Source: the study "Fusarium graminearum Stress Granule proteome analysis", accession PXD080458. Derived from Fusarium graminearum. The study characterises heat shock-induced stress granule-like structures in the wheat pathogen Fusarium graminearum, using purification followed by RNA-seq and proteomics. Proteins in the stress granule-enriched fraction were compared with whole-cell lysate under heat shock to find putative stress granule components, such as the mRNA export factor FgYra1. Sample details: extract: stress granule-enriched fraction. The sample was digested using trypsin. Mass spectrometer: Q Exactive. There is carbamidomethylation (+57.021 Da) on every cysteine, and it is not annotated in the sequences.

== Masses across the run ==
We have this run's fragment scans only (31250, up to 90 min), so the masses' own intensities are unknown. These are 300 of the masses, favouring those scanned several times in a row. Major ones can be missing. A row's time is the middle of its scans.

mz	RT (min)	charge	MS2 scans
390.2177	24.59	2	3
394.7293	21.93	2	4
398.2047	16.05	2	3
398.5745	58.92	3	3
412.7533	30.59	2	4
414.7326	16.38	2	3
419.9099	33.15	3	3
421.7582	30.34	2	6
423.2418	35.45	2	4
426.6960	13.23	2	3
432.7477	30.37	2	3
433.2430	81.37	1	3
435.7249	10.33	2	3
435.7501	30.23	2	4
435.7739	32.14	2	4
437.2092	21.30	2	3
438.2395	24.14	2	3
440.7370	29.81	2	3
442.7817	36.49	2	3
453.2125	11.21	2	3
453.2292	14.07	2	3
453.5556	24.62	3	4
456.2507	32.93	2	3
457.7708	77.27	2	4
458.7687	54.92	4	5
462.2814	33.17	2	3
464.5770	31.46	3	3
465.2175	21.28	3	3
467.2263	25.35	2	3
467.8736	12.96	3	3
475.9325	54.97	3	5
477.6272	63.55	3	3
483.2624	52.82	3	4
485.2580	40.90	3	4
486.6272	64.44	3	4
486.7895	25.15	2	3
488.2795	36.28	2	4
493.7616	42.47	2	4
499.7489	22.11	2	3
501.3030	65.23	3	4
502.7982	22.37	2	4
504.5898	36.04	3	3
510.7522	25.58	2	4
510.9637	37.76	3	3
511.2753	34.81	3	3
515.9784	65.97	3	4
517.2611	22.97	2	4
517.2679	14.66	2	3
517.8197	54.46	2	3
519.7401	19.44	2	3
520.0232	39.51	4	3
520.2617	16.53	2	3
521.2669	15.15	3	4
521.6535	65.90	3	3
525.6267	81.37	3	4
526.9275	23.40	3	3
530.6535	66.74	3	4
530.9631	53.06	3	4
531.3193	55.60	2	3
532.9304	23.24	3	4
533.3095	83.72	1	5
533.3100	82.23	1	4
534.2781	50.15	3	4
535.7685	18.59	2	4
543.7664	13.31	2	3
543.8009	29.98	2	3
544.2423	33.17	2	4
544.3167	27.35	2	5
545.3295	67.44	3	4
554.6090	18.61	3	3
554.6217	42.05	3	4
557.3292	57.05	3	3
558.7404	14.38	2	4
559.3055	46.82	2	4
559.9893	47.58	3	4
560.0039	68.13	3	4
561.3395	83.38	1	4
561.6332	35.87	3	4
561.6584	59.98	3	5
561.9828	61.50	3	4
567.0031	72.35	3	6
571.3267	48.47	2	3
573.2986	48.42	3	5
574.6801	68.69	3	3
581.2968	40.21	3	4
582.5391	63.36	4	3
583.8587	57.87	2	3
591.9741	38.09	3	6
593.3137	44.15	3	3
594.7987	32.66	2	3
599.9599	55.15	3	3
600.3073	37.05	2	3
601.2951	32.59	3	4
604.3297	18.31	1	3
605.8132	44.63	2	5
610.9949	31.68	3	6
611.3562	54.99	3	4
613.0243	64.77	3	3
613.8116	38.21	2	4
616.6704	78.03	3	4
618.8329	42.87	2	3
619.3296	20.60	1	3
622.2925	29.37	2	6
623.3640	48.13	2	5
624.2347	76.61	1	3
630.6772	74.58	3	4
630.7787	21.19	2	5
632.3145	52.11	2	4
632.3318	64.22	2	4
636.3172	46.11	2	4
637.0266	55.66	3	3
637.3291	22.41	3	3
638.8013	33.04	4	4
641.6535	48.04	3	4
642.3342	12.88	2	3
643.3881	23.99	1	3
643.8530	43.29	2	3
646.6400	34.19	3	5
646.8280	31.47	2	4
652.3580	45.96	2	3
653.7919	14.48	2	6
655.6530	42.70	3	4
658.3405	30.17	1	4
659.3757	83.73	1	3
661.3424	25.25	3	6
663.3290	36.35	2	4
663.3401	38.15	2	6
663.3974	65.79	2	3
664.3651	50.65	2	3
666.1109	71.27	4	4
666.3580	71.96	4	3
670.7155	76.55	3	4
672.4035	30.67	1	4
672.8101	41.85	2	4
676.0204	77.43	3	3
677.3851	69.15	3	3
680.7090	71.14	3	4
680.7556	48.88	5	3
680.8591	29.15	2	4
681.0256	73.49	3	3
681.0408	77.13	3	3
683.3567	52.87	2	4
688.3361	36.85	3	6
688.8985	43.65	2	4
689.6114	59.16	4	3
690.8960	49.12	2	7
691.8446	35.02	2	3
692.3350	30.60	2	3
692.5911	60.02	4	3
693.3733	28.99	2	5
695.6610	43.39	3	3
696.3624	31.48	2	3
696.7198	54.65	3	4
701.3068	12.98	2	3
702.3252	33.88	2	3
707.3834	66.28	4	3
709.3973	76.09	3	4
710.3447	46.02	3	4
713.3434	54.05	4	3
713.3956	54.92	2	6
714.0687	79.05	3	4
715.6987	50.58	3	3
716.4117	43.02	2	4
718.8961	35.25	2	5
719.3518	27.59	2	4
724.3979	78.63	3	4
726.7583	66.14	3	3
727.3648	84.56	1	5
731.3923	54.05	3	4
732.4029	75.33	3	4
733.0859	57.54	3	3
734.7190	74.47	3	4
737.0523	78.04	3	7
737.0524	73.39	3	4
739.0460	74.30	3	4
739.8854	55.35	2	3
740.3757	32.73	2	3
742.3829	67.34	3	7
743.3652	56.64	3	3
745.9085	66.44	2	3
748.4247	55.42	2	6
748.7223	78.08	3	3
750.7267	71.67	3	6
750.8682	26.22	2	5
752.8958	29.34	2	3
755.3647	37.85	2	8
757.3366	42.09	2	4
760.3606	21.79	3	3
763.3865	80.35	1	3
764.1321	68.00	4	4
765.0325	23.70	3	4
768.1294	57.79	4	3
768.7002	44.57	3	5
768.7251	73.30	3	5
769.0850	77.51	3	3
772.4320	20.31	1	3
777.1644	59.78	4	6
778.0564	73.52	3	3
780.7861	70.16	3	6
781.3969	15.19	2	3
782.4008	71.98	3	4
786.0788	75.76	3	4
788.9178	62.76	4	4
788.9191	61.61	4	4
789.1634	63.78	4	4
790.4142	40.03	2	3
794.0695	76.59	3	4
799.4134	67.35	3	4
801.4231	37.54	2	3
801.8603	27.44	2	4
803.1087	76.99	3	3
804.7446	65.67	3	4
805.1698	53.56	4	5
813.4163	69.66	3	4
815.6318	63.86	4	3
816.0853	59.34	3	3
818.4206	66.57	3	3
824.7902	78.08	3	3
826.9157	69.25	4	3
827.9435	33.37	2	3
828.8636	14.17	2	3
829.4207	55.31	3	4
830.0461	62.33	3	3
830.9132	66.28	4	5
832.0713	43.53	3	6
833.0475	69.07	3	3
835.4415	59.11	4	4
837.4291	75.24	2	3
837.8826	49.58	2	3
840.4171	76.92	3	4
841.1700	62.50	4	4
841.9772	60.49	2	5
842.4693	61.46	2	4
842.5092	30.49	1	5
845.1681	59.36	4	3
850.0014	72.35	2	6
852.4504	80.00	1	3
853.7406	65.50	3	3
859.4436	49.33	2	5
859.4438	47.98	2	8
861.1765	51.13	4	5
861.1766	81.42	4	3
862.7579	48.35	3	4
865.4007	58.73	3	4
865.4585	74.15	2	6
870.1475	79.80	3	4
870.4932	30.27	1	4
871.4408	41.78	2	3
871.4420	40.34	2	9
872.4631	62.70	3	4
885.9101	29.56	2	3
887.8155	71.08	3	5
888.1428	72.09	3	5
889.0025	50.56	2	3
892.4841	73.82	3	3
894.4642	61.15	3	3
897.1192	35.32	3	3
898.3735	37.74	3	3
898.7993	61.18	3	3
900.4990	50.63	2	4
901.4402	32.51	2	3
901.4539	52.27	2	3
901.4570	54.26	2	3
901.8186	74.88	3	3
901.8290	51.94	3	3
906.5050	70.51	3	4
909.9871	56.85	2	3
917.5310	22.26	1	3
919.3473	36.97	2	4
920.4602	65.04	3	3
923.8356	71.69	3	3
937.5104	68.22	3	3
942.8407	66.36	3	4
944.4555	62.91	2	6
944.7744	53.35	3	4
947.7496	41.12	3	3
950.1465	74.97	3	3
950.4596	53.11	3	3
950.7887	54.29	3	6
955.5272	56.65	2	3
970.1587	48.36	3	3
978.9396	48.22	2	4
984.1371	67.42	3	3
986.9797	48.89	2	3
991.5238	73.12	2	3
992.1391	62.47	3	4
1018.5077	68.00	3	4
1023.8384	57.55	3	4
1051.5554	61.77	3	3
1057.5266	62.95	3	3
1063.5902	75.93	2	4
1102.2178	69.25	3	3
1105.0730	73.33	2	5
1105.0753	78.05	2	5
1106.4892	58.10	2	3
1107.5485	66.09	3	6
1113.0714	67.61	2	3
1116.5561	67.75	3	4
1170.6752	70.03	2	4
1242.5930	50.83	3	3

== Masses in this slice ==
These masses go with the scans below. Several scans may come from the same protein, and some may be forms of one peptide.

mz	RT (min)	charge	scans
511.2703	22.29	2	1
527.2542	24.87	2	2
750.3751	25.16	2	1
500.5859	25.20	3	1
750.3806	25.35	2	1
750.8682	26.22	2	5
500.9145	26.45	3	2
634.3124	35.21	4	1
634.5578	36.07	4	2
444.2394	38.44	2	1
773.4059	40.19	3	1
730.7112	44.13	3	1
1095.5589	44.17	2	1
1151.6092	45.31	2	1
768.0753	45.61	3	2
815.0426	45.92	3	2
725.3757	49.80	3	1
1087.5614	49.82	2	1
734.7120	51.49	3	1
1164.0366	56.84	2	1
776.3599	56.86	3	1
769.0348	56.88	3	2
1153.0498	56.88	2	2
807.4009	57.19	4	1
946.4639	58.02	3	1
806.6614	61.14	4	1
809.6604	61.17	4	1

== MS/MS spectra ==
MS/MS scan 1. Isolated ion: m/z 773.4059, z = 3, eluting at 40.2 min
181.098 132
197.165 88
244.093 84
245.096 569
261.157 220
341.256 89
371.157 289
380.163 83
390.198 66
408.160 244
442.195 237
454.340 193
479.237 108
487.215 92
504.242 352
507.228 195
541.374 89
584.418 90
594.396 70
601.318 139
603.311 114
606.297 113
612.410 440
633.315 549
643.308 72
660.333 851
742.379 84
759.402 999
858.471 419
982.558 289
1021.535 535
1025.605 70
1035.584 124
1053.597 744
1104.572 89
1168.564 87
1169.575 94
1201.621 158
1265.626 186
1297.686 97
Fragment ions:
- y2 +NK, 261.157
- y3 +E, 390.198
- y4 +N, 504.242
- y5 +V, 603.311
- y6 +G, 660.333
- y7 +V, 759.402
- y8 +V, 858.471
- y9 +Y, 1021.535
- y10 +M(ox), 1168.564
- y11 +P, 1265.626
- y11(2+), 633.315
- b3 +KVI, 341.256
- b4 +I, 454.340
- b5 +S, 541.374
- b6 +A, 612.410
- b10, 982.558
- b11 +A, 1053.597
- b13 +PM(ox), 1297.686
- y4-NH3, 487.215
- y6-NH3, 643.308
- y7-NH3, 742.379
- y10-CH4SO, 1104.572
- y11-CH4SO, 1201.621
- y11-CH4SO(2+), 601.318
- b6-H2O, 594.396
- b11-H2O, 1035.584
- a6, 584.418
- a11, 1025.605
- int NE, 244.093
- int PM(ox), 245.096
- int PSAD, 371.157
- int PM(ox)Y, 408.160
- int PSADA, 442.195
- int PM(ox)YV, 507.228
- int PM(ox)YVV, 606.297
- y10 13C, 1169.575
Peptide matches:
#1 KVIISAPSADAPM(ox)YVVGVNENK - firm

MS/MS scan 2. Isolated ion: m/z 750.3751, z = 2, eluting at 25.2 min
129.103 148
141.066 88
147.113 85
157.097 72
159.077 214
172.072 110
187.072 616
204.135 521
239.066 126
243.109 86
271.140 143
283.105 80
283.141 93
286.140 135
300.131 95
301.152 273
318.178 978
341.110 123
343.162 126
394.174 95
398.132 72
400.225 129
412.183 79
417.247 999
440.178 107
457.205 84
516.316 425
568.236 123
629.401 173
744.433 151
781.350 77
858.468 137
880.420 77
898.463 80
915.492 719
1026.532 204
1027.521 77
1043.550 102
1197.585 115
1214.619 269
Fragment ions:
- y1 +K, 147.113
- y2 +G, 204.135
- y3 +N, 318.178
- y4 +V, 417.247
- y5 +V, 516.316
- y6 +L, 629.401
- y7 +D, 744.433
- y8 +N, 858.468
- y9 +G, 915.492
- y10 +Q, 1043.550
- y12 +GN, 1214.619
- b2 +GE, 187.072
- b3 +V, 286.140
- b4 +G, 343.162
- b5 +N, 457.205
- y1-H2O, 129.103
- y3-NH3, 301.152
- y9-NH3, 898.463
- y10-NH3, 1026.532
- y12-NH3, 1197.585
- b5-NH3, 440.178
- b6-NH3, 568.236
- a2, 159.077
- int VG, 157.097
- int GN, 172.072
- int NQ, 243.109
- int VGN, 271.140
- int GNQ, 300.131
Peptide matches:
#1 GEVGNQGNDLVVNGK - firm

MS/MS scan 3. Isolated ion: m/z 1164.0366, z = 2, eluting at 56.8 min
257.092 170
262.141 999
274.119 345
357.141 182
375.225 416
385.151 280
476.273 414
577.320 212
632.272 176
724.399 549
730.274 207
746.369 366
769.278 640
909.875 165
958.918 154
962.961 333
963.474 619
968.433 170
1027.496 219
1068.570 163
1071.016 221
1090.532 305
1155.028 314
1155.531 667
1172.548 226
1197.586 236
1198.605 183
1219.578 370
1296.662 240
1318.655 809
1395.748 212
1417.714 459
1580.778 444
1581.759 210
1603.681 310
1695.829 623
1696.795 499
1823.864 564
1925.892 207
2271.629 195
Fragment ions:
- y2 +DK, 262.141
- y3 +I, 375.225
- y4 +T, 476.273
- y5 +T, 577.320
- y6 +F, 724.399
- y10, 1068.570
- y11 +E(na), 1219.578
- y12 +V, 1318.655
- y13 +V, 1417.714
- y14 +Y, 1580.778
- y15 +D, 1695.829
- y17 +GA, 1823.864
- y18(2+) +T, 962.961
- y19(2+) +E, 1027.496
- y20(2+) +S, 1071.016
- b2 +WS, 274.119
- b6, 632.272
- b15, 1603.681
- b3-H2O, 385.151
- prec-H2O(2+), 1155.028
- prec-NH3(2+), 1155.531
Peptide matches:
#1 WSETGADYVVESTGVFTTIDK with a sodium ion in place of a proton (+21.982 Da); the site is not settled - good

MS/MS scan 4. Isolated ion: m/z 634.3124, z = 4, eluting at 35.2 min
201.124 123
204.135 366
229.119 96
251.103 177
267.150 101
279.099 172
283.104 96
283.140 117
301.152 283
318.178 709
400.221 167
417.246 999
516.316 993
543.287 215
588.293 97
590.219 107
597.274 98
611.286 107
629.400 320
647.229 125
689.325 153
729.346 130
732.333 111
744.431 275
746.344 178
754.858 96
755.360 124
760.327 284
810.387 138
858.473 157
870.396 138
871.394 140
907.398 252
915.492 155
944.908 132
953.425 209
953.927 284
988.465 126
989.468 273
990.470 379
Against scan 2, the neutral mass is about 1034.48 Da heavier. The peaks in common include that scan's y2, y3, y4, y5, y6, y7, y8 and y9.
Fragment ions:
- y2 +GK, 204.135
- y3 +N, 318.178
- y4 +V, 417.246
- y5 +V, 516.316
- y6 +L, 629.400
- y7 +D, 744.431
- y8 +N, 858.473
- y9 +G, 915.492
- y16(3+), 543.287
- b2 +YD, 279.099
- b5 +SSH, 590.219
- b7 +GI, 760.327
- b8 +F, 907.398
- b11(2+) +KGE, 611.286
- b13(2+) +VG, 689.325
- b14(2+) +N, 746.344
- b18(2+), 953.425
- y3-NH3, 301.152
- y4-NH3, 400.221
- b18-NH3(2+), 944.908
- a2, 251.103
- a7, 732.333
- int EV-CO, 201.124
- int EV, 229.119
- b18(2+) 13C, 953.927
Peptide matches:
#1 YDSSHGIFKGEVGNQGNDLVVNGK - firm

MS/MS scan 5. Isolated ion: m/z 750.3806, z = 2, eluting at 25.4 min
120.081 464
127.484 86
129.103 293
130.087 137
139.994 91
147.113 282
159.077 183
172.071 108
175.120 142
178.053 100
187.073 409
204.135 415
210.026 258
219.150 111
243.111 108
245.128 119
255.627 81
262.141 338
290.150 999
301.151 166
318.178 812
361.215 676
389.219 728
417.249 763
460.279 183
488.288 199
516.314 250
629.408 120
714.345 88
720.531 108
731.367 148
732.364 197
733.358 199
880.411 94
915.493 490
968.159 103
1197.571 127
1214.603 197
The same precursor as scan 2 and at about the same time. Shared peaks include scan 2's y1, y2, y3, y4, y5, y6, y9 and y12.
Fragment ions:
- y1 +K, 147.113
- y2 +G, 204.135
- y3 +N, 318.178
- y4 +V, 417.249
- y5 +V, 516.314
- y6 +L, 629.408
- y9 +GND, 915.493
- y12 +GNQ, 1214.603
- b2 +GE, 187.073
- y1-H2O, 129.103
- y1-NH3, 130.087
- y3-NH3, 301.151
- y12-NH3, 1197.571
- a2, 159.077
- int GN, 172.071
- int NQ, 243.111
Peptide matches:
#1 GEVGNQGNDLVVNGK - good

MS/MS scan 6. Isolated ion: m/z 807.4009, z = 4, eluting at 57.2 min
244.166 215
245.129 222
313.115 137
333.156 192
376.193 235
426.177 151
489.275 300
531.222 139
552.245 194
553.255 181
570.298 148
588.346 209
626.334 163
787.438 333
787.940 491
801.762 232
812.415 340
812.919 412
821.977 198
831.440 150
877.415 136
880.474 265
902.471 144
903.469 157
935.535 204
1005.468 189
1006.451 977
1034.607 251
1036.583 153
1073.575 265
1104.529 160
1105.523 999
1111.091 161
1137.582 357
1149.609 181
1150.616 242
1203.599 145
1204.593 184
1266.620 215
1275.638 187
Fragment ions:
- y4, 570.298
- y7 +YAV, 903.469
- y9 +PH, 1137.582
- y10 +E, 1266.620
- y13(2+) +PFI, 812.415
- y19(2+), 1111.091
- b5, 552.245
- b8 +PDI, 877.415
- b9 +E, 1006.451
- b10 +V, 1105.523
- b11 +V, 1204.593
- b12 +A, 1275.638
- int PF, 245.129
- y13(2+) 13C, 812.919
Peptide matches:
#1 N(deam)AVEHPDIEVVAVNDPFIEPHYAVYM(ox)LK - fair

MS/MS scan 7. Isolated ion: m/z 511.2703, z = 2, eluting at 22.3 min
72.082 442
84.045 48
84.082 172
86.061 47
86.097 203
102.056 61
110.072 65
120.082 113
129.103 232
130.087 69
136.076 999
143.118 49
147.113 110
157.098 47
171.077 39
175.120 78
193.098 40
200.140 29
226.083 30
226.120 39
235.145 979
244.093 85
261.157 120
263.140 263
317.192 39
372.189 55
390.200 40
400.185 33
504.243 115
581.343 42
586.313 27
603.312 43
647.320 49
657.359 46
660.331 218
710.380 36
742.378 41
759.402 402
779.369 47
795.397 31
Relative to scan 1, this peptide measures about 1296.67 Da lighter. The peaks in common include scan 1's y2, y3, y4, y5, y6 and y7.
Fragment ions:
- y1 +K, 147.113
- y2 +N, 261.157
- y3 +E, 390.200
- y4 +N, 504.243
- y5 +V, 603.312
- y6 +G, 660.331
- y7 +V, 759.402
- b2 +YV, 263.140
- y1-H2O, 129.103
- y1-NH3, 130.087
- y3-H2O, 372.189
- y7-NH3, 742.378
- a2, 235.145
- int VG, 157.098
- int NE-H2O, 226.083
- int NE, 244.093
- int GVNE, 400.185
- Imm-V, 72.082
- Imm-E-H2O, 84.045
- Imm-K-NH3, 84.082
- Imm-E, 102.056
- Imm-Y, 136.076
Peptide matches:
#1 YVVGVNENK - firm

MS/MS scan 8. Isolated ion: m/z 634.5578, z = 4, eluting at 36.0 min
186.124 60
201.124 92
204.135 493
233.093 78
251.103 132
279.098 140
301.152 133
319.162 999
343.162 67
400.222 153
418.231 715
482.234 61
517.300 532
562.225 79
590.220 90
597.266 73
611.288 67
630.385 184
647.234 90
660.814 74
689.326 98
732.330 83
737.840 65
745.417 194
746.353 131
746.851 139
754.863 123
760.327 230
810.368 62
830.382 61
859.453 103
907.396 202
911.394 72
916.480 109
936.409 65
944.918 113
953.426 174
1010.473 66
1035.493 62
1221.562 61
Relative to scan 4, this peptide measures about 0.98 Da heavier. Shared peaks include scan 4's b5, b7, b8, b11(2+), b13(2+), b14(2+), b18(2+) and y2. Shifted by that mass: scan 4's y3 to 319.162, y4 to 418.231, y5 to 517.300, y6 to 630.385, y7 to 745.417.
Fragment ions:
- y2 +GK, 204.135
- y3 +N(deam), 319.162
- y4 +V, 418.231
- y5 +V, 517.300
- y6 +L, 630.385
- y7 +D, 745.417
- y8 +N, 859.453
- y9 +G, 916.480
- b2 +YD, 279.098
- b5 +SSH, 590.220
- b6 +G, 647.234
- b7 +I, 760.327
- b8 +F, 907.396
- b9 +K, 1035.493
- b11 +GE, 1221.562
- b11(2+), 611.288
- b12(2+) +V, 660.814
- b13(2+) +G, 689.326
- b14(2+) +N, 746.353
- b15(2+) +Q, 810.368
- b18(2+) +GND, 953.426
- y2-H2O, 186.124
- y3-H2O, 301.152
- y4-H2O, 400.222
- b14-NH3(2+), 737.840
- b16-NH3(2+), 830.382
- b18-NH3(2+), 944.918
- a2, 251.103
- a5, 562.225
- a7, 732.330
- int NDL, 343.162
- b14(2+) 13C, 746.851
Peptide matches:
#1 YDSSHGIFKGEVGNQGNDLVVN(deam)GK - firm

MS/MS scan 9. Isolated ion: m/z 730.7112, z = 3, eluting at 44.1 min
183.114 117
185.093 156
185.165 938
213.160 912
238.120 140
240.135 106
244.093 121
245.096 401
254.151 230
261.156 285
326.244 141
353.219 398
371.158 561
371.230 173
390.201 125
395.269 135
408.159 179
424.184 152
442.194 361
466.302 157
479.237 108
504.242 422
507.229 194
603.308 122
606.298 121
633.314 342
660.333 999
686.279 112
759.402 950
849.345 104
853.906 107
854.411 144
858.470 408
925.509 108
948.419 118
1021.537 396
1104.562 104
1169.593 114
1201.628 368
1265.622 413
Relative to scan 1, this peptide measures about 128.08 Da lighter. The peaks in common include scan 1's y4, y5, y6, y7, y8, y9, y11 and y11(2+). Moved by the same mass: scan 1's b11 to 925.509 (b10 here), b13 to 1169.593 (b12 here).
Fragment ions:
- y2 +NK, 261.156
- y3 +E, 390.201
- y4 +N, 504.242
- y5 +V, 603.308
- y6 +G, 660.333
- y7 +V, 759.402
- y8 +V, 858.470
- y9 +Y, 1021.537
- y11 +PM(ox), 1265.622
- y11(2+), 633.314
- y16(2+), 853.906
- b2 +VI, 213.160
- b3 +I, 326.244
- b10, 925.509
- b12 +PM(ox), 1169.593
- y11-CH4SO, 1201.628
- b4-H2O, 395.269
- b5-H2O, 466.302
- a2, 185.165
- int PS, 185.093
- int NE, 244.093
- int PM(ox), 245.096
- int PSAD, 371.158
- int PM(ox)Y, 408.159
- int PSADA, 442.194
- int PM(ox)YV, 507.229
- int PM(ox)YVV, 606.298
- y16(2+) 13C, 854.411
Peptide matches:
#1 VIISAPSADAPM(ox)YVVGVNENK - firm

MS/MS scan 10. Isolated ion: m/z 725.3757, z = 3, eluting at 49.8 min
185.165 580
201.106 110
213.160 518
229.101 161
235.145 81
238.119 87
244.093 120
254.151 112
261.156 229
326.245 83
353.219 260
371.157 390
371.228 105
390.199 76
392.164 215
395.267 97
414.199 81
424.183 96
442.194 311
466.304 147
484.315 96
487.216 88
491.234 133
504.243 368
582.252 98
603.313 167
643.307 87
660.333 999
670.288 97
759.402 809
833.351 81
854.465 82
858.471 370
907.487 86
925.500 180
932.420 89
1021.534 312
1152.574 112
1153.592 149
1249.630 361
Compared with scan 9, this peptide measures about 16.01 Da lighter. Shared peaks include scan 9's y2, y3, y4, y5, y6, y7, y8 and y9. Shifted by that mass: scan 9's b12 to 1153.592, y11 to 1249.630.
Fragment ions:
- y2 +NK, 261.156
- y3 +E, 390.199
- y4 +N, 504.243
- y5 +V, 603.313
- y6 +G, 660.333
- y7 +V, 759.402
- y8 +V, 858.471
- y9 +Y, 1021.534
- y10 +M, 1152.574
- y11 +P, 1249.630
- b2 +VI, 213.160
- b3 +I, 326.245
- b5 +SA, 484.315
- b9, 854.465
- b10 +A, 925.500
- b12 +PM, 1153.592
- y4-NH3, 487.216
- y6-NH3, 643.307
- b4-H2O, 395.267
- b5-H2O, 466.304
- b10-H2O, 907.487
- a2, 185.165
- int PM-CO, 201.106
- int PM, 229.101
- int NE, 244.093
- int PSAD, 371.157
- int PMY, 392.164
- int PSADA, 442.194
- int PMYV, 491.234
Peptide matches:
#1 VIISAPSADAPMYVVGVNENK - firm

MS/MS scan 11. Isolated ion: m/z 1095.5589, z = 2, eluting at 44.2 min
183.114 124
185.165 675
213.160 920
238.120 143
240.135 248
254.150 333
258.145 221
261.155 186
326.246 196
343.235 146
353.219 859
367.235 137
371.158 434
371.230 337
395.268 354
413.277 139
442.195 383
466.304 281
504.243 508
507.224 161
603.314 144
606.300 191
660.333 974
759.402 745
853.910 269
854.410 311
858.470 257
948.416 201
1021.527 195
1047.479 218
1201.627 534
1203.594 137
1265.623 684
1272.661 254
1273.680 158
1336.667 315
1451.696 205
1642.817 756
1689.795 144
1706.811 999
Same neutral mass as scan 9, at another charge and at about the same time. The peaks in common include that scan's y4, y5, y6, y7, y8, y9, y11 and y16(2+).
Fragment ions:
- y2 +NK, 261.155
- y4 +NE, 504.243
- y5 +V, 603.314
- y6 +G, 660.333
- y7 +V, 759.402
- y8 +V, 858.470
- y9 +Y, 1021.527
- y11 +PM(ox), 1265.623
- y12 +A, 1336.667
- y13 +D, 1451.696
- y16 +PSA, 1706.811
- y16(2+), 853.910
- b2 +VI, 213.160
- b3 +I, 326.246
- b4 +S, 413.277
- y11-CH4SO, 1201.627
- y12-CH4SO, 1272.661
- y16-CH4SO, 1642.817
- y16-NH3, 1689.795
- b4-H2O, 395.268
- b5-H2O, 466.304
- a2, 185.165
- int PSAD, 371.158
- int PSADA, 442.195
- int PM(ox)YVV, 606.300
- y16(2+) 13C, 854.410
Peptide matches:
#1 VIISAPSADAPM(ox)YVVGVNENK - firm

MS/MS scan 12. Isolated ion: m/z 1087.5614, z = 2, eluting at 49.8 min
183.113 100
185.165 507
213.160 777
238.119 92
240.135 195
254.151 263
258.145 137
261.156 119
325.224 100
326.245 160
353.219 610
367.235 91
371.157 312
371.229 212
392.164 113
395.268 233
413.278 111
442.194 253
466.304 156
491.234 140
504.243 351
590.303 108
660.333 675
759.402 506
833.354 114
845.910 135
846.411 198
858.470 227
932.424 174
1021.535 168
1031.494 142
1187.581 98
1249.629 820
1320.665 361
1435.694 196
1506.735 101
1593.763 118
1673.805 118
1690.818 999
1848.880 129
The same neutral mass as scan 10, in a different charge state and at about the same time. Recurring here: scan 10's b3, y2, y4, y6, y7, y8, y9 and y11.
Fragment ions:
- y2 +NK, 261.156
- y4 +NE, 504.243
- y6 +GV, 660.333
- y7 +V, 759.402
- y8 +V, 858.470
- y9 +Y, 1021.535
- y11 +PM, 1249.629
- y12 +A, 1320.665
- y13 +D, 1435.694
- y14 +A, 1506.735
- y15 +S, 1593.763
- y16 +P, 1690.818
- y16(2+), 845.910
- y18 +SA, 1848.880
- b2 +VI, 213.160
- b3 +I, 326.245
- b4 +S, 413.278
- b4-H2O, 395.268
- b5-H2O, 466.304
- a2, 185.165
- int PSAD, 371.157
- int PMY, 392.164
- int PSADA, 442.194
- int PMYV, 491.234
- int PMYVV, 590.303
- y16(2+) 13C, 846.411
Peptide matches:
#1 VIISAPSADAPMYVVGVNENK - firm

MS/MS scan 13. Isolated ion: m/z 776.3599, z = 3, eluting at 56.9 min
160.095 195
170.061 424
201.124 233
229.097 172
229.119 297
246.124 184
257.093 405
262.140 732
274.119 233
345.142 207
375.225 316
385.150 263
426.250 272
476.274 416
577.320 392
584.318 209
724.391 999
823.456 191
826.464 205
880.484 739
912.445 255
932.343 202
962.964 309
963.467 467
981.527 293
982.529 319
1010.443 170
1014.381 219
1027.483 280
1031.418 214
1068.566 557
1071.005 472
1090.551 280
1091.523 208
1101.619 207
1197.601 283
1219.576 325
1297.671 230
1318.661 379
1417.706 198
The same neutral mass as scan 3, at another charge and at about the same time. The peaks in common include scan 3's y6, y10, y11, y12, y13, y18(2+), y19(2+) and y20(2+).
Fragment ions:
- y2 +DK, 262.140
- y3 +I, 375.225
- y4 +T, 476.274
- y5 +T, 577.320
- y6 +F, 724.391
- y7 +V, 823.456
- y8 +G, 880.484
- y9 +T, 981.527
- y10 +S, 1068.566
- y11 +E(na), 1219.576
- y12 +V, 1318.661
- y13 +V, 1417.706
- y17(2+), 912.445
- y18(2+) +T, 962.964
- y19(2+) +E, 1027.483
- y20(2+) +S, 1071.005
- b2 +WS, 274.119
- b3-H2O, 385.150
- a2, 246.124
- int ID-CO, 201.124
- int ID, 229.119
- int TGAD, 345.142
- y18(2+) 13C, 963.467
- y9 13C, 982.529
Peptide matches:
#1 WSETGADYVVESTGVFTTIDK with a sodium ion in place of a proton (+21.982 Da); the site is not settled - good

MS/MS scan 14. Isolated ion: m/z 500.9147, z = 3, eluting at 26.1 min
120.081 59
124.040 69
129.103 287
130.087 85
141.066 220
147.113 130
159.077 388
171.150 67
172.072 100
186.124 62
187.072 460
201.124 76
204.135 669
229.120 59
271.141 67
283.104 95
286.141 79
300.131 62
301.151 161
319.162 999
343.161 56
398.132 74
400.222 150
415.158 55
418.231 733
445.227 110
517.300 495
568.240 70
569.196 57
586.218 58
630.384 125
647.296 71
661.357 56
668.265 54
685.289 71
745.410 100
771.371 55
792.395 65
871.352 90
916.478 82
Relative to scan 5, the neutral mass is about 0.98 Da heavier. Recurring here: that scan's b2, y1 and y2. Moved by the same mass: that scan's y3 to 319.162, y4 to 418.231, y5 to 517.300, y6 to 630.384, y9 to 916.478.
Fragment ions:
- y1 +K, 147.113
- y2 +G, 204.135
- y3 +N(deam), 319.162
- y4 +V, 418.231
- y5 +V, 517.300
- y6 +L, 630.384
- y7 +D, 745.410
- y9 +GN, 916.478
- b2 +GE, 187.072
- b3 +V, 286.141
- b4 +G, 343.161
- b9, 871.352
- y1-H2O, 129.103
- y1-NH3, 130.087
- y2-H2O, 186.124
- y3-H2O, 301.151
- y4-H2O, 400.222
- b6-NH3, 568.240
- a2, 159.077
- int GN, 172.072
- int EV-CO, 201.124
- int EV, 229.120
- int VGN, 271.141
- int GNQ, 300.131
- int QGND, 415.158
Peptide matches:
#1 GEVGNQGNDLVVN(deam)GK - firm

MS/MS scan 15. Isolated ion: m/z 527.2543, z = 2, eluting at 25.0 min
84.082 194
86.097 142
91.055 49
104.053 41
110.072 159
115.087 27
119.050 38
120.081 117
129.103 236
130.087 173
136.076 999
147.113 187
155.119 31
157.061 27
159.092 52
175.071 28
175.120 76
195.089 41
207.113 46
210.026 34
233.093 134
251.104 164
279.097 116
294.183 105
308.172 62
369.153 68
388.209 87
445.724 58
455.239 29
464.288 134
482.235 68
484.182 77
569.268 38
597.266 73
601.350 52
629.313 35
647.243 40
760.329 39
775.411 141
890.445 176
Compared with scan 8, this peptide measures about 1481.71 Da lighter. Recurring here: scan 8's b2, b6 and b7.
Fragment ions:
- y1 +K, 147.113
- y2 +F, 294.183
- y4 +GI, 464.288
- y5 +H, 601.350
- y7 +SS, 775.411
- y7(2+), 388.209
- y8 +D, 890.445
- y8(2+), 445.724
- b2 +YD, 279.097
- b6, 647.243
- b7 +I, 760.329
- y1-H2O, 129.103
- y1-NH3, 130.087
- a2, 251.104
- int SS-H2O, 157.061
- int SS, 175.071
- int HG, 195.089
- int HGI, 308.172
- int SSHG, 369.153
- int HGIF, 455.239
- Imm-K-NH3, 84.082
- Imm-L/I, 86.097
- Imm-H, 110.072
- Imm-F, 120.081
- Imm-Y, 136.076
Peptide matches:
#1 YDSSHGIFK - firm

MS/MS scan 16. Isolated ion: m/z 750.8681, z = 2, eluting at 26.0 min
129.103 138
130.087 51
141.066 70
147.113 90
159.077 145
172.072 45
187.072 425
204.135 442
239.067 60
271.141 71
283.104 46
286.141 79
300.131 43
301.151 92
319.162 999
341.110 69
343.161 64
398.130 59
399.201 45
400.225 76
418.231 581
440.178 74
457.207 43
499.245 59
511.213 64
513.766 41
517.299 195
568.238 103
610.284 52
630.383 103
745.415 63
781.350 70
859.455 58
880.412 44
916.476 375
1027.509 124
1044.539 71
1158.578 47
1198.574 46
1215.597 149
The same neutral mass as scan 14, in a different charge state and at about the same time. Recurring here: scan 14's y1, y2, y3, y4, y5, y6, y7 and y9.
Fragment ions:
- y1 +K, 147.113
- y2 +G, 204.135
- y3 +N(deam), 319.162
- y4 +V, 418.231
- y5 +V, 517.299
- y6 +L, 630.383
- y7 +D, 745.415
- y8 +N, 859.455
- y9 +G, 916.476
- y10 +Q, 1044.539
- y11 +N, 1158.578
- y12 +G, 1215.597
- b2 +GE, 187.072
- b3 +V, 286.141
- b4 +G, 343.161
- b5 +N, 457.207
- y1-H2O, 129.103
- y1-NH3, 130.087
- y3-H2O, 301.151
- y10-NH3, 1027.509
- y10-H2O(2+), 513.766
- y12-NH3, 1198.574
- b5-NH3, 440.178
- b6-NH3, 568.238
- a2, 159.077
- int GN, 172.072
- int VGN, 271.141
- int GNQ, 300.131
- int VGNQ, 399.201
Peptide matches:
#1 GEVGNQGNDLVVN(deam)GK - firm

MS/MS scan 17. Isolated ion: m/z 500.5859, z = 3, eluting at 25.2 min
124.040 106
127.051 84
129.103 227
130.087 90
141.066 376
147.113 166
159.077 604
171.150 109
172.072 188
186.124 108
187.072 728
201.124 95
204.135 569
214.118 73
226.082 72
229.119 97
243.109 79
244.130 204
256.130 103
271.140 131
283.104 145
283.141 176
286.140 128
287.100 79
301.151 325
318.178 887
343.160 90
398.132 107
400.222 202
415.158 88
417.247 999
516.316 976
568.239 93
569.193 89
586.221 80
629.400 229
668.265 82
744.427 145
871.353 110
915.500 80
The same neutral mass as scan 2, at another charge and at about the same time. Shared peaks include scan 2's y1, y2, y3, y4, y5, y6, y7 and y9.
Fragment ions:
- y1 +K, 147.113
- y2 +G, 204.135
- y3 +N, 318.178
- y4 +V, 417.247
- y5 +V, 516.316
- y6 +L, 629.400
- y7 +D, 744.427
- y9 +GN, 915.500
- b2 +GE, 187.072
- b3 +V, 286.140
- b4 +G, 343.160
- b9, 871.353
- y1-H2O, 129.103
- y1-NH3, 130.087
- y2-H2O, 186.124
- y3-NH3, 301.151
- y4-NH3, 400.222
- b6-NH3, 568.239
- a2, 159.077
- int GN, 172.072
- int EV-CO, 201.124
- int VN, 214.118
- int EV, 229.119
- int NQ, 243.109
- int VGN, 271.140
- int GND, 287.100
- int QGND, 415.158
Peptide matches:
#1 GEVGNQGNDLVVNGK - firm

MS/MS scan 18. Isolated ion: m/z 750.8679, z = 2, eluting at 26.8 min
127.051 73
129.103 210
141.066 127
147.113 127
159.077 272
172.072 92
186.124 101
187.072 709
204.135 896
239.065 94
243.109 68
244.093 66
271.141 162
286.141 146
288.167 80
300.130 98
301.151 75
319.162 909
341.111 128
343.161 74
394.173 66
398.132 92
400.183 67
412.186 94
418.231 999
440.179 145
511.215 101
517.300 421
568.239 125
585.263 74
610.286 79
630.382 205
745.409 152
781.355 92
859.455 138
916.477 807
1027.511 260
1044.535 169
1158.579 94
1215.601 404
Same precursor as scan 16. The peaks in common include scan 16's y5, y6, y7, y8, y9, y10, y11 and y12.
Fragment ions:
- y1 +K, 147.113
- y2 +G, 204.135
- y3 +N(deam), 319.162
- y4 +V, 418.231
- y5 +V, 517.300
- y6 +L, 630.382
- y7 +D, 745.409
- y8 +N, 859.455
- y9 +G, 916.477
- y10 +Q, 1044.535
- y11 +N, 1158.579
- y12 +G, 1215.601
- b2 +GE, 187.072
- b3 +V, 286.141
- b4 +G, 343.161
- b6 +NQ, 585.263
- y1-H2O, 129.103
- y2-H2O, 186.124
- y3-H2O, 301.151
- y10-NH3, 1027.511
- b5-NH3, 440.179
- b6-NH3, 568.239
- a2, 159.077
- int GN, 172.072
- int NQ, 243.109
- int VGN, 271.141
- int GNQ, 300.130
- int EVGN, 400.183
Peptide matches:
#1 GEVGNQGNDLVVN(deam)GK - firm

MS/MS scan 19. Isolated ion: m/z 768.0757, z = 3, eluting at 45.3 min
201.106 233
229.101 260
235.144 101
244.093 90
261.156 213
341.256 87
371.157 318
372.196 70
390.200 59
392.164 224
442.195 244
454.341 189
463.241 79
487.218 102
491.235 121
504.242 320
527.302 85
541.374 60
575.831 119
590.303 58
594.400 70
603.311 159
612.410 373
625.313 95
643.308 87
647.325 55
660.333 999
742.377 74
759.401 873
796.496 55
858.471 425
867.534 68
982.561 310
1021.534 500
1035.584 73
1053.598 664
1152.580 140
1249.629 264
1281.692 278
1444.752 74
Relative to scan 1, the neutral mass is about 15.99 Da lighter. Recurring here: that scan's y2, y3, y4, y5, y6, y7, y8 and y9. Moved by the same mass, divided by the ion's charge: scan 1's b13 to 1281.692, y10 to 1152.580, y11 to 1249.629, y11(2+) to 625.313.
Fragment ions:
- y2 +NK, 261.156
- y3 +E, 390.200
- y4 +N, 504.242
- y5 +V, 603.311
- y6 +G, 660.333
- y7 +V, 759.401
- y8 +V, 858.471
- y9 +Y, 1021.534
- y10 +M, 1152.580
- y11 +P, 1249.629
- y11(2+), 625.313
- b3 +KVI, 341.256
- b4 +I, 454.341
- b5 +S, 541.374
- b6 +A, 612.410
- b8 +PS, 796.496
- b9 +A, 867.534
- b10 +D, 982.561
- b11 +A, 1053.598
- b11(2+), 527.302
- b12(2+) +P, 575.831
- b13 +M, 1281.692
- b14 +Y, 1444.752
- y4-NH3, 487.218
- y6-NH3, 643.308
- y7-NH3, 742.377
- b6-H2O, 594.400
- b11-H2O, 1035.584
- int PM-CO, 201.106
- int PM, 229.101
- int NE, 244.093
- int PSAD, 371.157
- int PMY, 392.164
- int PSADA, 442.195
- int PMYV, 491.235
- int PMYVV, 590.303
- int PMYVVG, 647.325
Peptide matches:
#1 KVIISAPSADAPMYVVGVNENK - firm

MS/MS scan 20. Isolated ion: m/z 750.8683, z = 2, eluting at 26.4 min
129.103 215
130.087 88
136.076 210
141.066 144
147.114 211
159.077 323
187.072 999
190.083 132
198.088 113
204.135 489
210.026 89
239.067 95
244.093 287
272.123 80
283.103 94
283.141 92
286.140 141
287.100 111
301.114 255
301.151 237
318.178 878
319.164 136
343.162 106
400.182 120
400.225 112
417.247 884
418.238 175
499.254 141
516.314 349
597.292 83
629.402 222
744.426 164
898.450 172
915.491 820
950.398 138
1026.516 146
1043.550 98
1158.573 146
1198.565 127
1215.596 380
Same neutral mass as scan 14, in a different charge state and at about the same time. A modification may sit on another residue here, which would move the fragments between the two sites. Shared peaks include scan 14's b2, b3, b4, y1 and y2.
Fragment ions:
- y1 +K, 147.114
- y2 +G, 204.135
- y3 +N, 318.178
- y4 +V, 417.247
- y5 +V, 516.314
- y6 +L, 629.402
- y7 +D, 744.426
- y9 +GN, 915.491
- y10 +Q, 1043.550
- y11 +N(deam), 1158.573
- y12 +G, 1215.596
- b2 +GE, 187.072
- b3 +V, 286.140
- b4 +G, 343.162
- y1-H2O, 129.103
- y1-NH3, 130.087
- y3-NH3, 301.151
- y10-NH3, 1026.516
- y12-NH3, 1198.565
- a2, 159.077
- int N(deam)Q, 244.093
- int VGN(deam), 272.123
- int GND, 287.100
- int GN(deam)Q, 301.114
- int VGN(deam)Q, 400.182
Peptide matches:
#1 GEVGN(deam)QGNDLVVNGK - firm

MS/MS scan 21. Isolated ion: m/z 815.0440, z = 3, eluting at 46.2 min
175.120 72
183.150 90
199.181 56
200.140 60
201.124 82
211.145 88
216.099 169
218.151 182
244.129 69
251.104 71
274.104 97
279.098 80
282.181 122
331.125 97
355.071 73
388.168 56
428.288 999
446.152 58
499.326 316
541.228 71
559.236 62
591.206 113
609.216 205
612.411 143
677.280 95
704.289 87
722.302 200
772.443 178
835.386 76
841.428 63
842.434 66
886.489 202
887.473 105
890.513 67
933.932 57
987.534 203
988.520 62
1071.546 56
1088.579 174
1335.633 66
Fragment ions:
- y2 +AK, 218.151
- y4 +PL, 428.288
- y5 +A, 499.326
- y6 +L, 612.411
- y7 +C, 772.443
- y8 +N, 886.489
- y9 +T, 987.534
- y10 +T, 1088.579
- y12 +SC, 1335.633
- b2 +YD, 279.098
- b6, 609.216
- b7 +I, 722.302
- b8 +I, 835.386
- y2-H2O, 200.140
- y2-NH3, 201.124
- y10-NH3, 1071.546
- b6-H2O, 591.206
- b7-H2O, 704.289
- a2, 251.104
- int PL-CO, 183.150
- int PL, 211.145
- int TN, 216.099
- int SAD, 274.104
- int LAP, 282.181
- int DGSA, 331.125
- int NCL, 388.168
Peptide matches:
#1 YDGSADIISN(deam)ASCTTNCLAPLAK - fair
#2 YDGSADIISNASCTTNCLAPLAK picked at isotope +1 - speculative
Either deamidation, or the instrument picked a heavier isotope.

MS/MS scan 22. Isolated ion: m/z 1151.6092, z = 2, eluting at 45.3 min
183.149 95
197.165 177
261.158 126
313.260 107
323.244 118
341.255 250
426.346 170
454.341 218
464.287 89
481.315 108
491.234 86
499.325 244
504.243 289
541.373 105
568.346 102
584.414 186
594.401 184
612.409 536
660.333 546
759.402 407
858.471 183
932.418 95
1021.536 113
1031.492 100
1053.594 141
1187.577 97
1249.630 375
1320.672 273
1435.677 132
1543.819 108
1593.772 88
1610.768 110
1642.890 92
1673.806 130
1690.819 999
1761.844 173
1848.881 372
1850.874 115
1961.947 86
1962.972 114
The same neutral mass as scan 19, at another charge and at about the same time. The peaks in common include that scan's b11, y2, y4, y6, y7, y8, y9 and y11.
Fragment ions:
- y2 +NK, 261.158
- y4 +NE, 504.243
- y6 +GV, 660.333
- y7 +V, 759.402
- y8 +V, 858.471
- y9 +Y, 1021.536
- y11 +PM, 1249.630
- y12 +A, 1320.672
- y13 +D, 1435.677
- y15 +SA, 1593.772
- y16 +P, 1690.819
- y17 +A, 1761.844
- y18 +S, 1848.881
- y19 +I, 1961.947
- b3 +KVI, 341.255
- b4 +I, 454.341
- b5 +S, 541.373
- b6 +A, 612.409
- b11, 1053.594
- b15, 1543.819
- b16 +V, 1642.890
- y16-NH3, 1673.806
- b3-H2O, 323.244
- b6-H2O, 594.401
- a3, 313.260
- a4, 426.346
- a6, 584.414
- int PMYV, 491.234
Peptide matches:
#1 KVIISAPSADAPMYVVGVNENK - firm

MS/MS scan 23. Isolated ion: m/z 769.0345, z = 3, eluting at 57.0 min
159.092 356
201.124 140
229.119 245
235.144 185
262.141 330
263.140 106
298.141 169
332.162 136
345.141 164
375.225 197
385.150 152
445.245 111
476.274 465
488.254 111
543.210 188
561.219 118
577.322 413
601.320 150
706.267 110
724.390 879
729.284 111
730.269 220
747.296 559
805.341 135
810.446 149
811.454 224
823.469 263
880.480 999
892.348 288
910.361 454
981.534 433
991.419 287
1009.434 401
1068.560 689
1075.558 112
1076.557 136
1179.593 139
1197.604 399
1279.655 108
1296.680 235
Compared with scan 13, this peptide measures about 21.98 Da lighter. The peaks in common include that scan's y2, y3, y4, y5, y6, y8, y9 and y10. Moved by the same mass: scan 13's y11 to 1197.604, y12 to 1296.680.
Fragment ions:
- y2 +DK, 262.141
- y3 +I, 375.225
- y4 +T, 476.274
- y5 +T, 577.322
- y6 +F, 724.390
- y8 +GV, 880.480
- y9 +T, 981.534
- y10 +S, 1068.560
- y11 +E, 1197.604
- y12 +V, 1296.680
- b7, 747.296
- b8 +Y, 910.361
- b9 +V, 1009.434
- y11-H2O, 1179.593
- y12-NH3, 1279.655
- b3-H2O, 385.150
- b7-H2O, 729.284
- b8-H2O, 892.348
- b9-H2O, 991.419
- int VE-CO, 201.124
- int VE, 229.119
- int YV-CO, 235.144
- int YV, 263.140
- int TGAD, 345.141
- Imm-W, 159.092
Peptide matches:
#1 WSETGADYVVESTGVFTTIDK - firm

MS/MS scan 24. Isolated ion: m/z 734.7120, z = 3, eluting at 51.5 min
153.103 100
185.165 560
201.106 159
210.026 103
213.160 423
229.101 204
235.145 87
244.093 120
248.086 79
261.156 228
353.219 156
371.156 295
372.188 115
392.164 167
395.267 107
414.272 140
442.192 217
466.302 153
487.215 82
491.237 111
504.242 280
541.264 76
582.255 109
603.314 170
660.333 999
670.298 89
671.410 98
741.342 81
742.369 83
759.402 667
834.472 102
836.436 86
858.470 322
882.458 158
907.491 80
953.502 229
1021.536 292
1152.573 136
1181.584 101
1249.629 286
Relative to scan 12, this peptide measures about 28.01 Da heavier. Shared peaks include that scan's b2, y2, y4, y6, y7, y8, y9 and y11.
Fragment ions:
- y2 +NK, 261.156
- y4 +NE, 504.242
- y5 +V, 603.314
- y6 +G, 660.333
- y7 +V, 759.402
- y8 +V, 858.470
- y9 +Y, 1021.536
- y10 +M, 1152.573
- y11 +P, 1249.629
- b2 +VI, 213.160
- b9, 882.458
- b10 +A, 953.502
- b12 +PM, 1181.584
- y3-H2O, 372.188
- y4-NH3, 487.215
- y7-NH3, 742.369
- b4-H2O, 395.267
- b5-H2O, 466.302
- a2, 185.165
- int PM-CO, 201.106
- int PM, 229.101
- int NE, 244.093
- int SAPS(fo), 371.156
- int PMY, 392.164
- int PMYV, 491.237
Peptide matches:
#1 VIISAPS(fo)ADAPMYVVGVNENK - good

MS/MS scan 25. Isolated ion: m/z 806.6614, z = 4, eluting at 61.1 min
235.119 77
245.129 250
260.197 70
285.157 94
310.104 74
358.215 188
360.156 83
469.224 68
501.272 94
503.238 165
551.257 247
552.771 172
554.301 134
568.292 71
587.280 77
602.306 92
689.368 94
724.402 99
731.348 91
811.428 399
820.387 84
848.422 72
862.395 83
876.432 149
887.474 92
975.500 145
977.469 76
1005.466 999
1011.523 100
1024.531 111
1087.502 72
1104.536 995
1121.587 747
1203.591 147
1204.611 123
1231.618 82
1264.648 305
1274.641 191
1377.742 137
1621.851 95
Fragment ions:
- y2 +LK, 260.197
- y4 +YM, 554.301
- y6 +AV, 724.402
- y7 +Y, 887.474
- y8 +H, 1024.531
- y9 +P, 1121.587
- y10 +E(me), 1264.648
- y11(2+) +I, 689.368
- y13 +PF, 1621.851
- y13(2+), 811.428
- y16(2+) +VND, 975.500
- b3 +NAV, 285.157
- b5 +EH, 551.257
- b8 +PDI, 876.432
- b9 +E, 1005.466
- b9(2+), 503.238
- b10 +V, 1104.536
- b10(2+), 552.771
- b11(2+) +V, 602.306
- b12 +A, 1274.641
- b10-NH3, 1087.502
- a9, 977.469
- int HP, 235.119
- int PF, 245.129
- int PFI, 358.215
- int DPF, 360.156
- int PHYA, 469.224
- int PFIE(me), 501.272
- int PHYAV, 568.292
Peptide matches:
#1 NAVEHPDIEVVAVNDPFIE(me)PHYAVYMLK - good

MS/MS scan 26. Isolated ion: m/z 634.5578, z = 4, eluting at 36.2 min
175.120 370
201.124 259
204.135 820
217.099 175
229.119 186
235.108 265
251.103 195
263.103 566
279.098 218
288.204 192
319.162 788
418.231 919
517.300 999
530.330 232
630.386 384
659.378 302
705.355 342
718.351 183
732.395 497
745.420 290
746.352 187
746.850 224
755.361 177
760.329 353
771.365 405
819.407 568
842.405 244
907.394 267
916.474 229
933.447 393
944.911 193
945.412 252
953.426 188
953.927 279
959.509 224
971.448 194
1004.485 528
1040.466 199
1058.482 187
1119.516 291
The same precursor as scan 8 and at about the same time. Shared peaks include scan 8's b14(2+), b18(2+), y2, y3, y4, y5, y6 and y9.
Fragment ions:
- y2 +GK, 204.135
- y3 +N(deam), 319.162
- y4 +V, 418.231
- y5 +V, 517.300
- y6 +L, 630.386
- y9 +GND, 916.474
- b2 +YD, 279.098
- b7, 760.329
- b8 +F, 907.394
- b14(2+), 746.352
- b18(2+), 953.426
- b18-NH3(2+), 944.911
- a2, 251.103
- int EV-CO, 201.124
- int EV, 229.119
- b14(2+) 13C, 746.850
- b18-NH3(2+) 13C, 945.412
- b18(2+) 13C, 953.927
Peptide matches:
#1 YDSSHGIFKGEVGNQGNDLVVN(deam)GK - good

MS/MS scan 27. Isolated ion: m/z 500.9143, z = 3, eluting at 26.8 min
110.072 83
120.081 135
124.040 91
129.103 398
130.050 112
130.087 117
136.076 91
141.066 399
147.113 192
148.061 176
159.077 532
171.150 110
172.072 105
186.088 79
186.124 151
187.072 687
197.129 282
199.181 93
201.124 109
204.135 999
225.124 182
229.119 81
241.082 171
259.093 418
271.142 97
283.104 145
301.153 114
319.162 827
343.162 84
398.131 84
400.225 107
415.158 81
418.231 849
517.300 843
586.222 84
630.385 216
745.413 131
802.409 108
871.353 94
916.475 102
Same neutral mass as scan 18, at another charge and at about the same time. The peaks in common include scan 18's y1, y2, y3, y4, y5, y6, y7 and y9.
Fragment ions:
- y1 +K, 147.113
- y2 +G, 204.135
- y3 +N(deam), 319.162
- y4 +V, 418.231
- y5 +V, 517.300
- y6 +L, 630.385
- y7 +D, 745.413
- y9 +GN, 916.475
- b2 +GE, 187.072
- b4 +VG, 343.162
- b9, 871.353
- y1-H2O, 129.103
- y1-NH3, 130.087
- y2-H2O, 186.124
- y3-H2O, 301.153
- a2, 159.077
- int GN, 172.072
- int QG, 186.088
- int EV-CO, 201.124
- int EV, 229.119
- int VGN, 271.142
- int QGND, 415.158
Peptide matches:
#1 GEVGNQGNDLVVN(deam)GK - firm

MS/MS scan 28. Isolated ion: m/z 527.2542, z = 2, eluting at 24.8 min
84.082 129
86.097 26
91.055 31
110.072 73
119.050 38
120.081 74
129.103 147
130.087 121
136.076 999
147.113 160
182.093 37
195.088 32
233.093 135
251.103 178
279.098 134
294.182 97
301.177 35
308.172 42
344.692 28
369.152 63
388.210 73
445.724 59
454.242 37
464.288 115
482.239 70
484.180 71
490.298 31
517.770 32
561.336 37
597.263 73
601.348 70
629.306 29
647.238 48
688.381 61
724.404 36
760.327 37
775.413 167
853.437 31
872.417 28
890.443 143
The same precursor as scan 15 and at about the same time. Recurring here: that scan's y1, y2, y4, y5, y7, y7(2+), y8 and y8(2+).
Fragment ions:
- y1 +K, 147.113
- y2 +F, 294.182
- y4 +GI, 464.288
- y5 +H, 601.348
- y5(2+), 301.177
- y6 +S, 688.381
- y6(2+), 344.692
- y7 +S, 775.413
- y7(2+), 388.210
- y8 +D, 890.443
- y8(2+), 445.724
- b2 +YD, 279.098
- b6, 647.238
- b7 +I, 760.327
- y1-H2O, 129.103
- y1-NH3, 130.087
- a2, 251.103
- int HG, 195.088
- int HGI, 308.172
- int SSHG, 369.152
- Imm-K-NH3, 84.082
- Imm-L/I, 86.097
- Imm-H, 110.072
- Imm-F, 120.081
- Imm-Y, 136.076
Peptide matches:
#1 YDSSHGIFK - firm

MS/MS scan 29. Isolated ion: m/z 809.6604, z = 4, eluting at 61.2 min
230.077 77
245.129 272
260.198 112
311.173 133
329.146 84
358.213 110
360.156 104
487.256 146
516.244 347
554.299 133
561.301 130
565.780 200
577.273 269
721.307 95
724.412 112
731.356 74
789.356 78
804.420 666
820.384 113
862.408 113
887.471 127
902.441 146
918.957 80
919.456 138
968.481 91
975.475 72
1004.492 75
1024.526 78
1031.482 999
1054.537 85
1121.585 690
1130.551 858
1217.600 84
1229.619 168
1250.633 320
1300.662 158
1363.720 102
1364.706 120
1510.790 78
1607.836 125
Compared with scan 25, this peptide measures about 12.00 Da heavier. The peaks in common include scan 25's y2, y4, y6, y7, y8 and y9.
Fragment ions:
- y2 +LK, 260.198
- y4 +YM, 554.299
- y6 +AV, 724.412
- y7 +Y, 887.471
- y8 +H, 1024.526
- y9 +P, 1121.585
- y9(2+), 561.301
- y10 +E, 1250.633
- y11 +I, 1363.720
- y12 +F, 1510.790
- y13 +P, 1607.836
- y13(2+), 804.420
- y15(2+) +ND, 918.957
- y16(2+) +V, 968.481
- b3 +(+26)-NAV, 311.173
- b5 +EH, 577.273
- b7 +PD, 789.356
- b8 +I, 902.441
- b9 +E, 1031.482
- b9(2+), 516.244
- b10 +V, 1130.551
- b10(2+), 565.780
- b11 +V, 1229.619
- b12 +A, 1300.662
- int ND, 230.077
- int PF, 245.129
- int VND, 329.146
- int PFI, 358.213
- int DPF, 360.156
- int PFIE, 487.256
- int PHYAVY, 731.356
- y15(2+) 13C, 919.456
Peptide matches:
#1 (+26)-NAVEHPDIEVVAVNDPFIEPHYAVYMLK - fair

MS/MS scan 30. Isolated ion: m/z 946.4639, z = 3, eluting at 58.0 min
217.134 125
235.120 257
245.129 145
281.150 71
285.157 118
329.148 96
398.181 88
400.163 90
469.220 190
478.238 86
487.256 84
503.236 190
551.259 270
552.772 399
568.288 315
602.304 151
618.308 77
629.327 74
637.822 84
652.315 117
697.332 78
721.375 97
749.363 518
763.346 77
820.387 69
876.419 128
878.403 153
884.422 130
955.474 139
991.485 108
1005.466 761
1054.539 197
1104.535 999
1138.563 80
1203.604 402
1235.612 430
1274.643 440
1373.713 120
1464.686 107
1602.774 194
Against scan 25, this peptide measures about 386.25 Da lighter. The peaks in common include scan 25's b5, b8, b9, b9(2+), b10, b10(2+), b11(2+) and b12. Shifted by that mass, divided by the ion's charge: that scan's y10 to 878.403 (y7 here), y13 to 1235.612 (y10 here), y13(2+) to 618.308 (y10(2+) here).
Fragment ions:
- y2 +VY, 281.150
- y5 +HYA, 652.315
- y6 +P, 749.363
- y7 +E, 878.403
- y8 +I, 991.485
- y9 +F, 1138.563
- y10 +P, 1235.612
- y10(2+), 618.308
- y12 +ND, 1464.686
- b3 +NAV, 285.157
- b5 +EH, 551.259
- b7 +PD, 763.346
- b8 +I, 876.419
- b9 +E, 1005.466
- b9(2+), 503.236
- b10 +V, 1104.535
- b10(2+), 552.772
- b11 +V, 1203.604
- b11(2+), 602.304
- b12 +A, 1274.643
- b12(2+), 637.822
- b13 +V, 1373.713
- b15 +ND, 1602.774
- int PF-CO, 217.134
- int HP, 235.120
- int PF, 245.129
- int VND, 329.148
- int PHY, 398.181
- int PHYA, 469.220
- int PFIE, 487.256
- int PHYAV, 568.288
Peptide matches:
#1 NAVEHPDIEVVAVNDPFIEPHYAVY - firm

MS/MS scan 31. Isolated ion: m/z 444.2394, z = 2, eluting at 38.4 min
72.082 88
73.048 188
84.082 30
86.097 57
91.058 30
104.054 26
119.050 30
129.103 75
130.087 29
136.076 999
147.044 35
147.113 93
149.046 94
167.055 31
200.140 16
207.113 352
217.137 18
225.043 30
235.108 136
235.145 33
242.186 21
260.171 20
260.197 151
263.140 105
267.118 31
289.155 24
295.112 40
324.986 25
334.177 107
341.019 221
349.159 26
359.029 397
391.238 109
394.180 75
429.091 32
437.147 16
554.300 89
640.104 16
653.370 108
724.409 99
Relative to scan 25, this peptide measures about 2336.15 Da lighter. Shared peaks include that scan's y2, y4 and y6.
Fragment ions:
- y1 +K, 147.113
- y2 +L, 260.197
- y3 +M, 391.238
- y4 +Y, 554.300
- y5 +V, 653.370
- y6 +A, 724.409
- b2 +YA, 235.108
- b3 +V, 334.177
- y1-H2O, 129.103
- y1-NH3, 130.087
- y2-H2O, 242.186
- a2, 207.113
- int VY-CO, 235.145
- int VY, 263.140
- int YM-CO, 267.118
- int YM, 295.112
- int VYM, 394.180
- Imm-V, 72.082
- Imm-K-NH3, 84.082
- Imm-L/I, 86.097
- Imm-M, 104.054
- Imm-Y, 136.076
Peptide matches:
#1 YAVYMLK - firm

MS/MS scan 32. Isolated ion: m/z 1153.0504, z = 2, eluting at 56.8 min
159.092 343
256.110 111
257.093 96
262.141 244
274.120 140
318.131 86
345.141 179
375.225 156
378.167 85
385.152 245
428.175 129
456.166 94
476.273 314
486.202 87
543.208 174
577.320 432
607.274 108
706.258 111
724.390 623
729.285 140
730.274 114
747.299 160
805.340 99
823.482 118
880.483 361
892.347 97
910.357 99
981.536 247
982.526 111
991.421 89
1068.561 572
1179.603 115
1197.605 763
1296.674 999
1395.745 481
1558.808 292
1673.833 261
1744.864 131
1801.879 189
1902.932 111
The same neutral mass as scan 23, at another charge and at about the same time. Shared peaks include that scan's y4, y5, y6, y8, y9, y10, y11 and y12.
Fragment ions:
- y2 +DK, 262.141
- y3 +I, 375.225
- y4 +T, 476.273
- y5 +T, 577.320
- y6 +F, 724.390
- y8 +GV, 880.483
- y9 +T, 981.536
- y10 +S, 1068.561
- y11 +E, 1197.605
- y12 +V, 1296.674
- y13 +V, 1395.745
- y14 +Y, 1558.808
- y15 +D, 1673.833
- y16 +A, 1744.864
- y17 +G, 1801.879
- y18 +T, 1902.932
- b2 +WS, 274.120
- b7, 747.299
- b8 +Y, 910.357
- y11-H2O, 1179.603
- b2-H2O, 256.110
- b3-H2O, 385.152
- b4-H2O, 486.202
- b7-H2O, 729.285
- b8-H2O, 892.347
- b9-H2O, 991.421
- int SET, 318.131
- int TGAD, 345.141
- int DYV, 378.167
- Imm-W, 159.092
Peptide matches:
#1 WSETGADYVVESTGVFTTIDK - firm

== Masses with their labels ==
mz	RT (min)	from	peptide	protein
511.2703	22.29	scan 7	YVVGVNENK	Glyceraldehyde-3-phosphate dehydrogenase (A0A2H3FL45)
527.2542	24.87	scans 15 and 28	YDSSHGIFK	Glyceraldehyde-3-phosphate dehydrogenase (A0A2H3FL45)
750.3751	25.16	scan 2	GEVGNQGNDLVVNGK	Glyceraldehyde-3-phosphate dehydrogenase (A0A2H3FL45)
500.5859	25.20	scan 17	GEVGNQGNDLVVNGK	Glyceraldehyde-3-phosphate dehydrogenase (A0A2H3FL45)
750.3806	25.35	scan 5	GEVGNQGNDLVVNGK	Glyceraldehyde-3-phosphate dehydrogenase (A0A2H3FL45)
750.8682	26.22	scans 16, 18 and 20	GEVGNQGNDLVVN(deam)GK	Glyceraldehyde-3-phosphate dehydrogenase (A0A2H3FL45)
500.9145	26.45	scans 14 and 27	GEVGNQGNDLVVN(deam)GK	Glyceraldehyde-3-phosphate dehydrogenase (A0A2H3FL45)
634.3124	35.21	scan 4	YDSSHGIFKGEVGNQGNDLVVNGK	Glyceraldehyde-3-phosphate dehydrogenase (A0A2H3FL45)
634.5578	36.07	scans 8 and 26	YDSSHGIFKGEVGNQGNDLVVN(deam)GK	Glyceraldehyde-3-phosphate dehydrogenase (A0A2H3FL45)
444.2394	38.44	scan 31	YAVYMLK	Glyceraldehyde-3-phosphate dehydrogenase (A0A2H3FL45)
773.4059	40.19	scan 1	KVIISAPSADAPM(ox)YVVGVNENK	Glyceraldehyde-3-phosphate dehydrogenase (A0A2H3FL45)
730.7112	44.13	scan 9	VIISAPSADAPM(ox)YVVGVNENK	Glyceraldehyde-3-phosphate dehydrogenase (A0A2H3FL45)
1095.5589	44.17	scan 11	VIISAPSADAPM(ox)YVVGVNENK	Glyceraldehyde-3-phosphate dehydrogenase (A0A2H3FL45)
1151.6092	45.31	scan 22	KVIISAPSADAPMYVVGVNENK	Glyceraldehyde-3-phosphate dehydrogenase (A0A2H3FL45)
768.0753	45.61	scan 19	KVIISAPSADAPMYVVGVNENK	Glyceraldehyde-3-phosphate dehydrogenase (A0A2H3FL45)
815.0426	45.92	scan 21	YDGSADIISN(deam)ASCTTNCLAPLAK (uncertain)	Glyceraldehyde-3-phosphate dehydrogenase (A0A2H3FL45)
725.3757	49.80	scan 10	VIISAPSADAPMYVVGVNENK	Glyceraldehyde-3-phosphate dehydrogenase (A0A2H3FL45)
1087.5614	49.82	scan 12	VIISAPSADAPMYVVGVNENK	Glyceraldehyde-3-phosphate dehydrogenase (A0A2H3FL45)
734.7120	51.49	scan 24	VIISAPS(fo)ADAPMYVVGVNENK	Glyceraldehyde-3-phosphate dehydrogenase (A0A2H3FL45)
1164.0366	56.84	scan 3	WSETGADYVVESTGVFTTIDK with a sodium ion in place of a proton (+21.982 Da) (unlocalised)	Glyceraldehyde-3-phosphate dehydrogenase (A0A2H3FL45)
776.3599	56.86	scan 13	WSETGADYVVESTGVFTTIDK with a sodium ion in place of a proton (+21.982 Da) (unlocalised)	Glyceraldehyde-3-phosphate dehydrogenase (A0A2H3FL45)
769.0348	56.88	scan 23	WSETGADYVVESTGVFTTIDK	Glyceraldehyde-3-phosphate dehydrogenase (A0A2H3FL45)
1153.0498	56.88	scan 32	WSETGADYVVESTGVFTTIDK	Glyceraldehyde-3-phosphate dehydrogenase (A0A2H3FL45)
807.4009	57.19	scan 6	N(deam)AVEHPDIEVVAVNDPFIEPHYAVYM(ox)LK (uncertain)	Glyceraldehyde-3-phosphate dehydrogenase (A0A2H3FL45), if the peptide is right
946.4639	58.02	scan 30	NAVEHPDIEVVAVNDPFIEPHYAVY	Glyceraldehyde-3-phosphate dehydrogenase (A0A2H3FL45)
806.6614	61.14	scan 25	NAVEHPDIEVVAVNDPFIE(me)PHYAVYMLK	Glyceraldehyde-3-phosphate dehydrogenase (A0A2H3FL45)
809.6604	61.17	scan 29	(+26)-NAVEHPDIEVVAVNDPFIEPHYAVYMLK (uncertain)	Glyceraldehyde-3-phosphate dehydrogenase (A0A2H3FL45), if the peptide is right

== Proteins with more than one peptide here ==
- Scans 1, 2, 3, 4, 5, 7, 8, 9, 10, 11, 12, 13, 14, 15, 16, 17, 18, 19, 20, 21, 22, 23, 24, 25, 26, 27, 28, 30, 31 and 32: 11 peptides of Glyceraldehyde-3-phosphate dehydrogenase (FUG_LOCUS356247, A0A2H3FL45, Gibberella zeae). These scans cover residues 21-72, 87-107 and 118-162 of its 338 residues. Scans 6 and 29 may belong here too.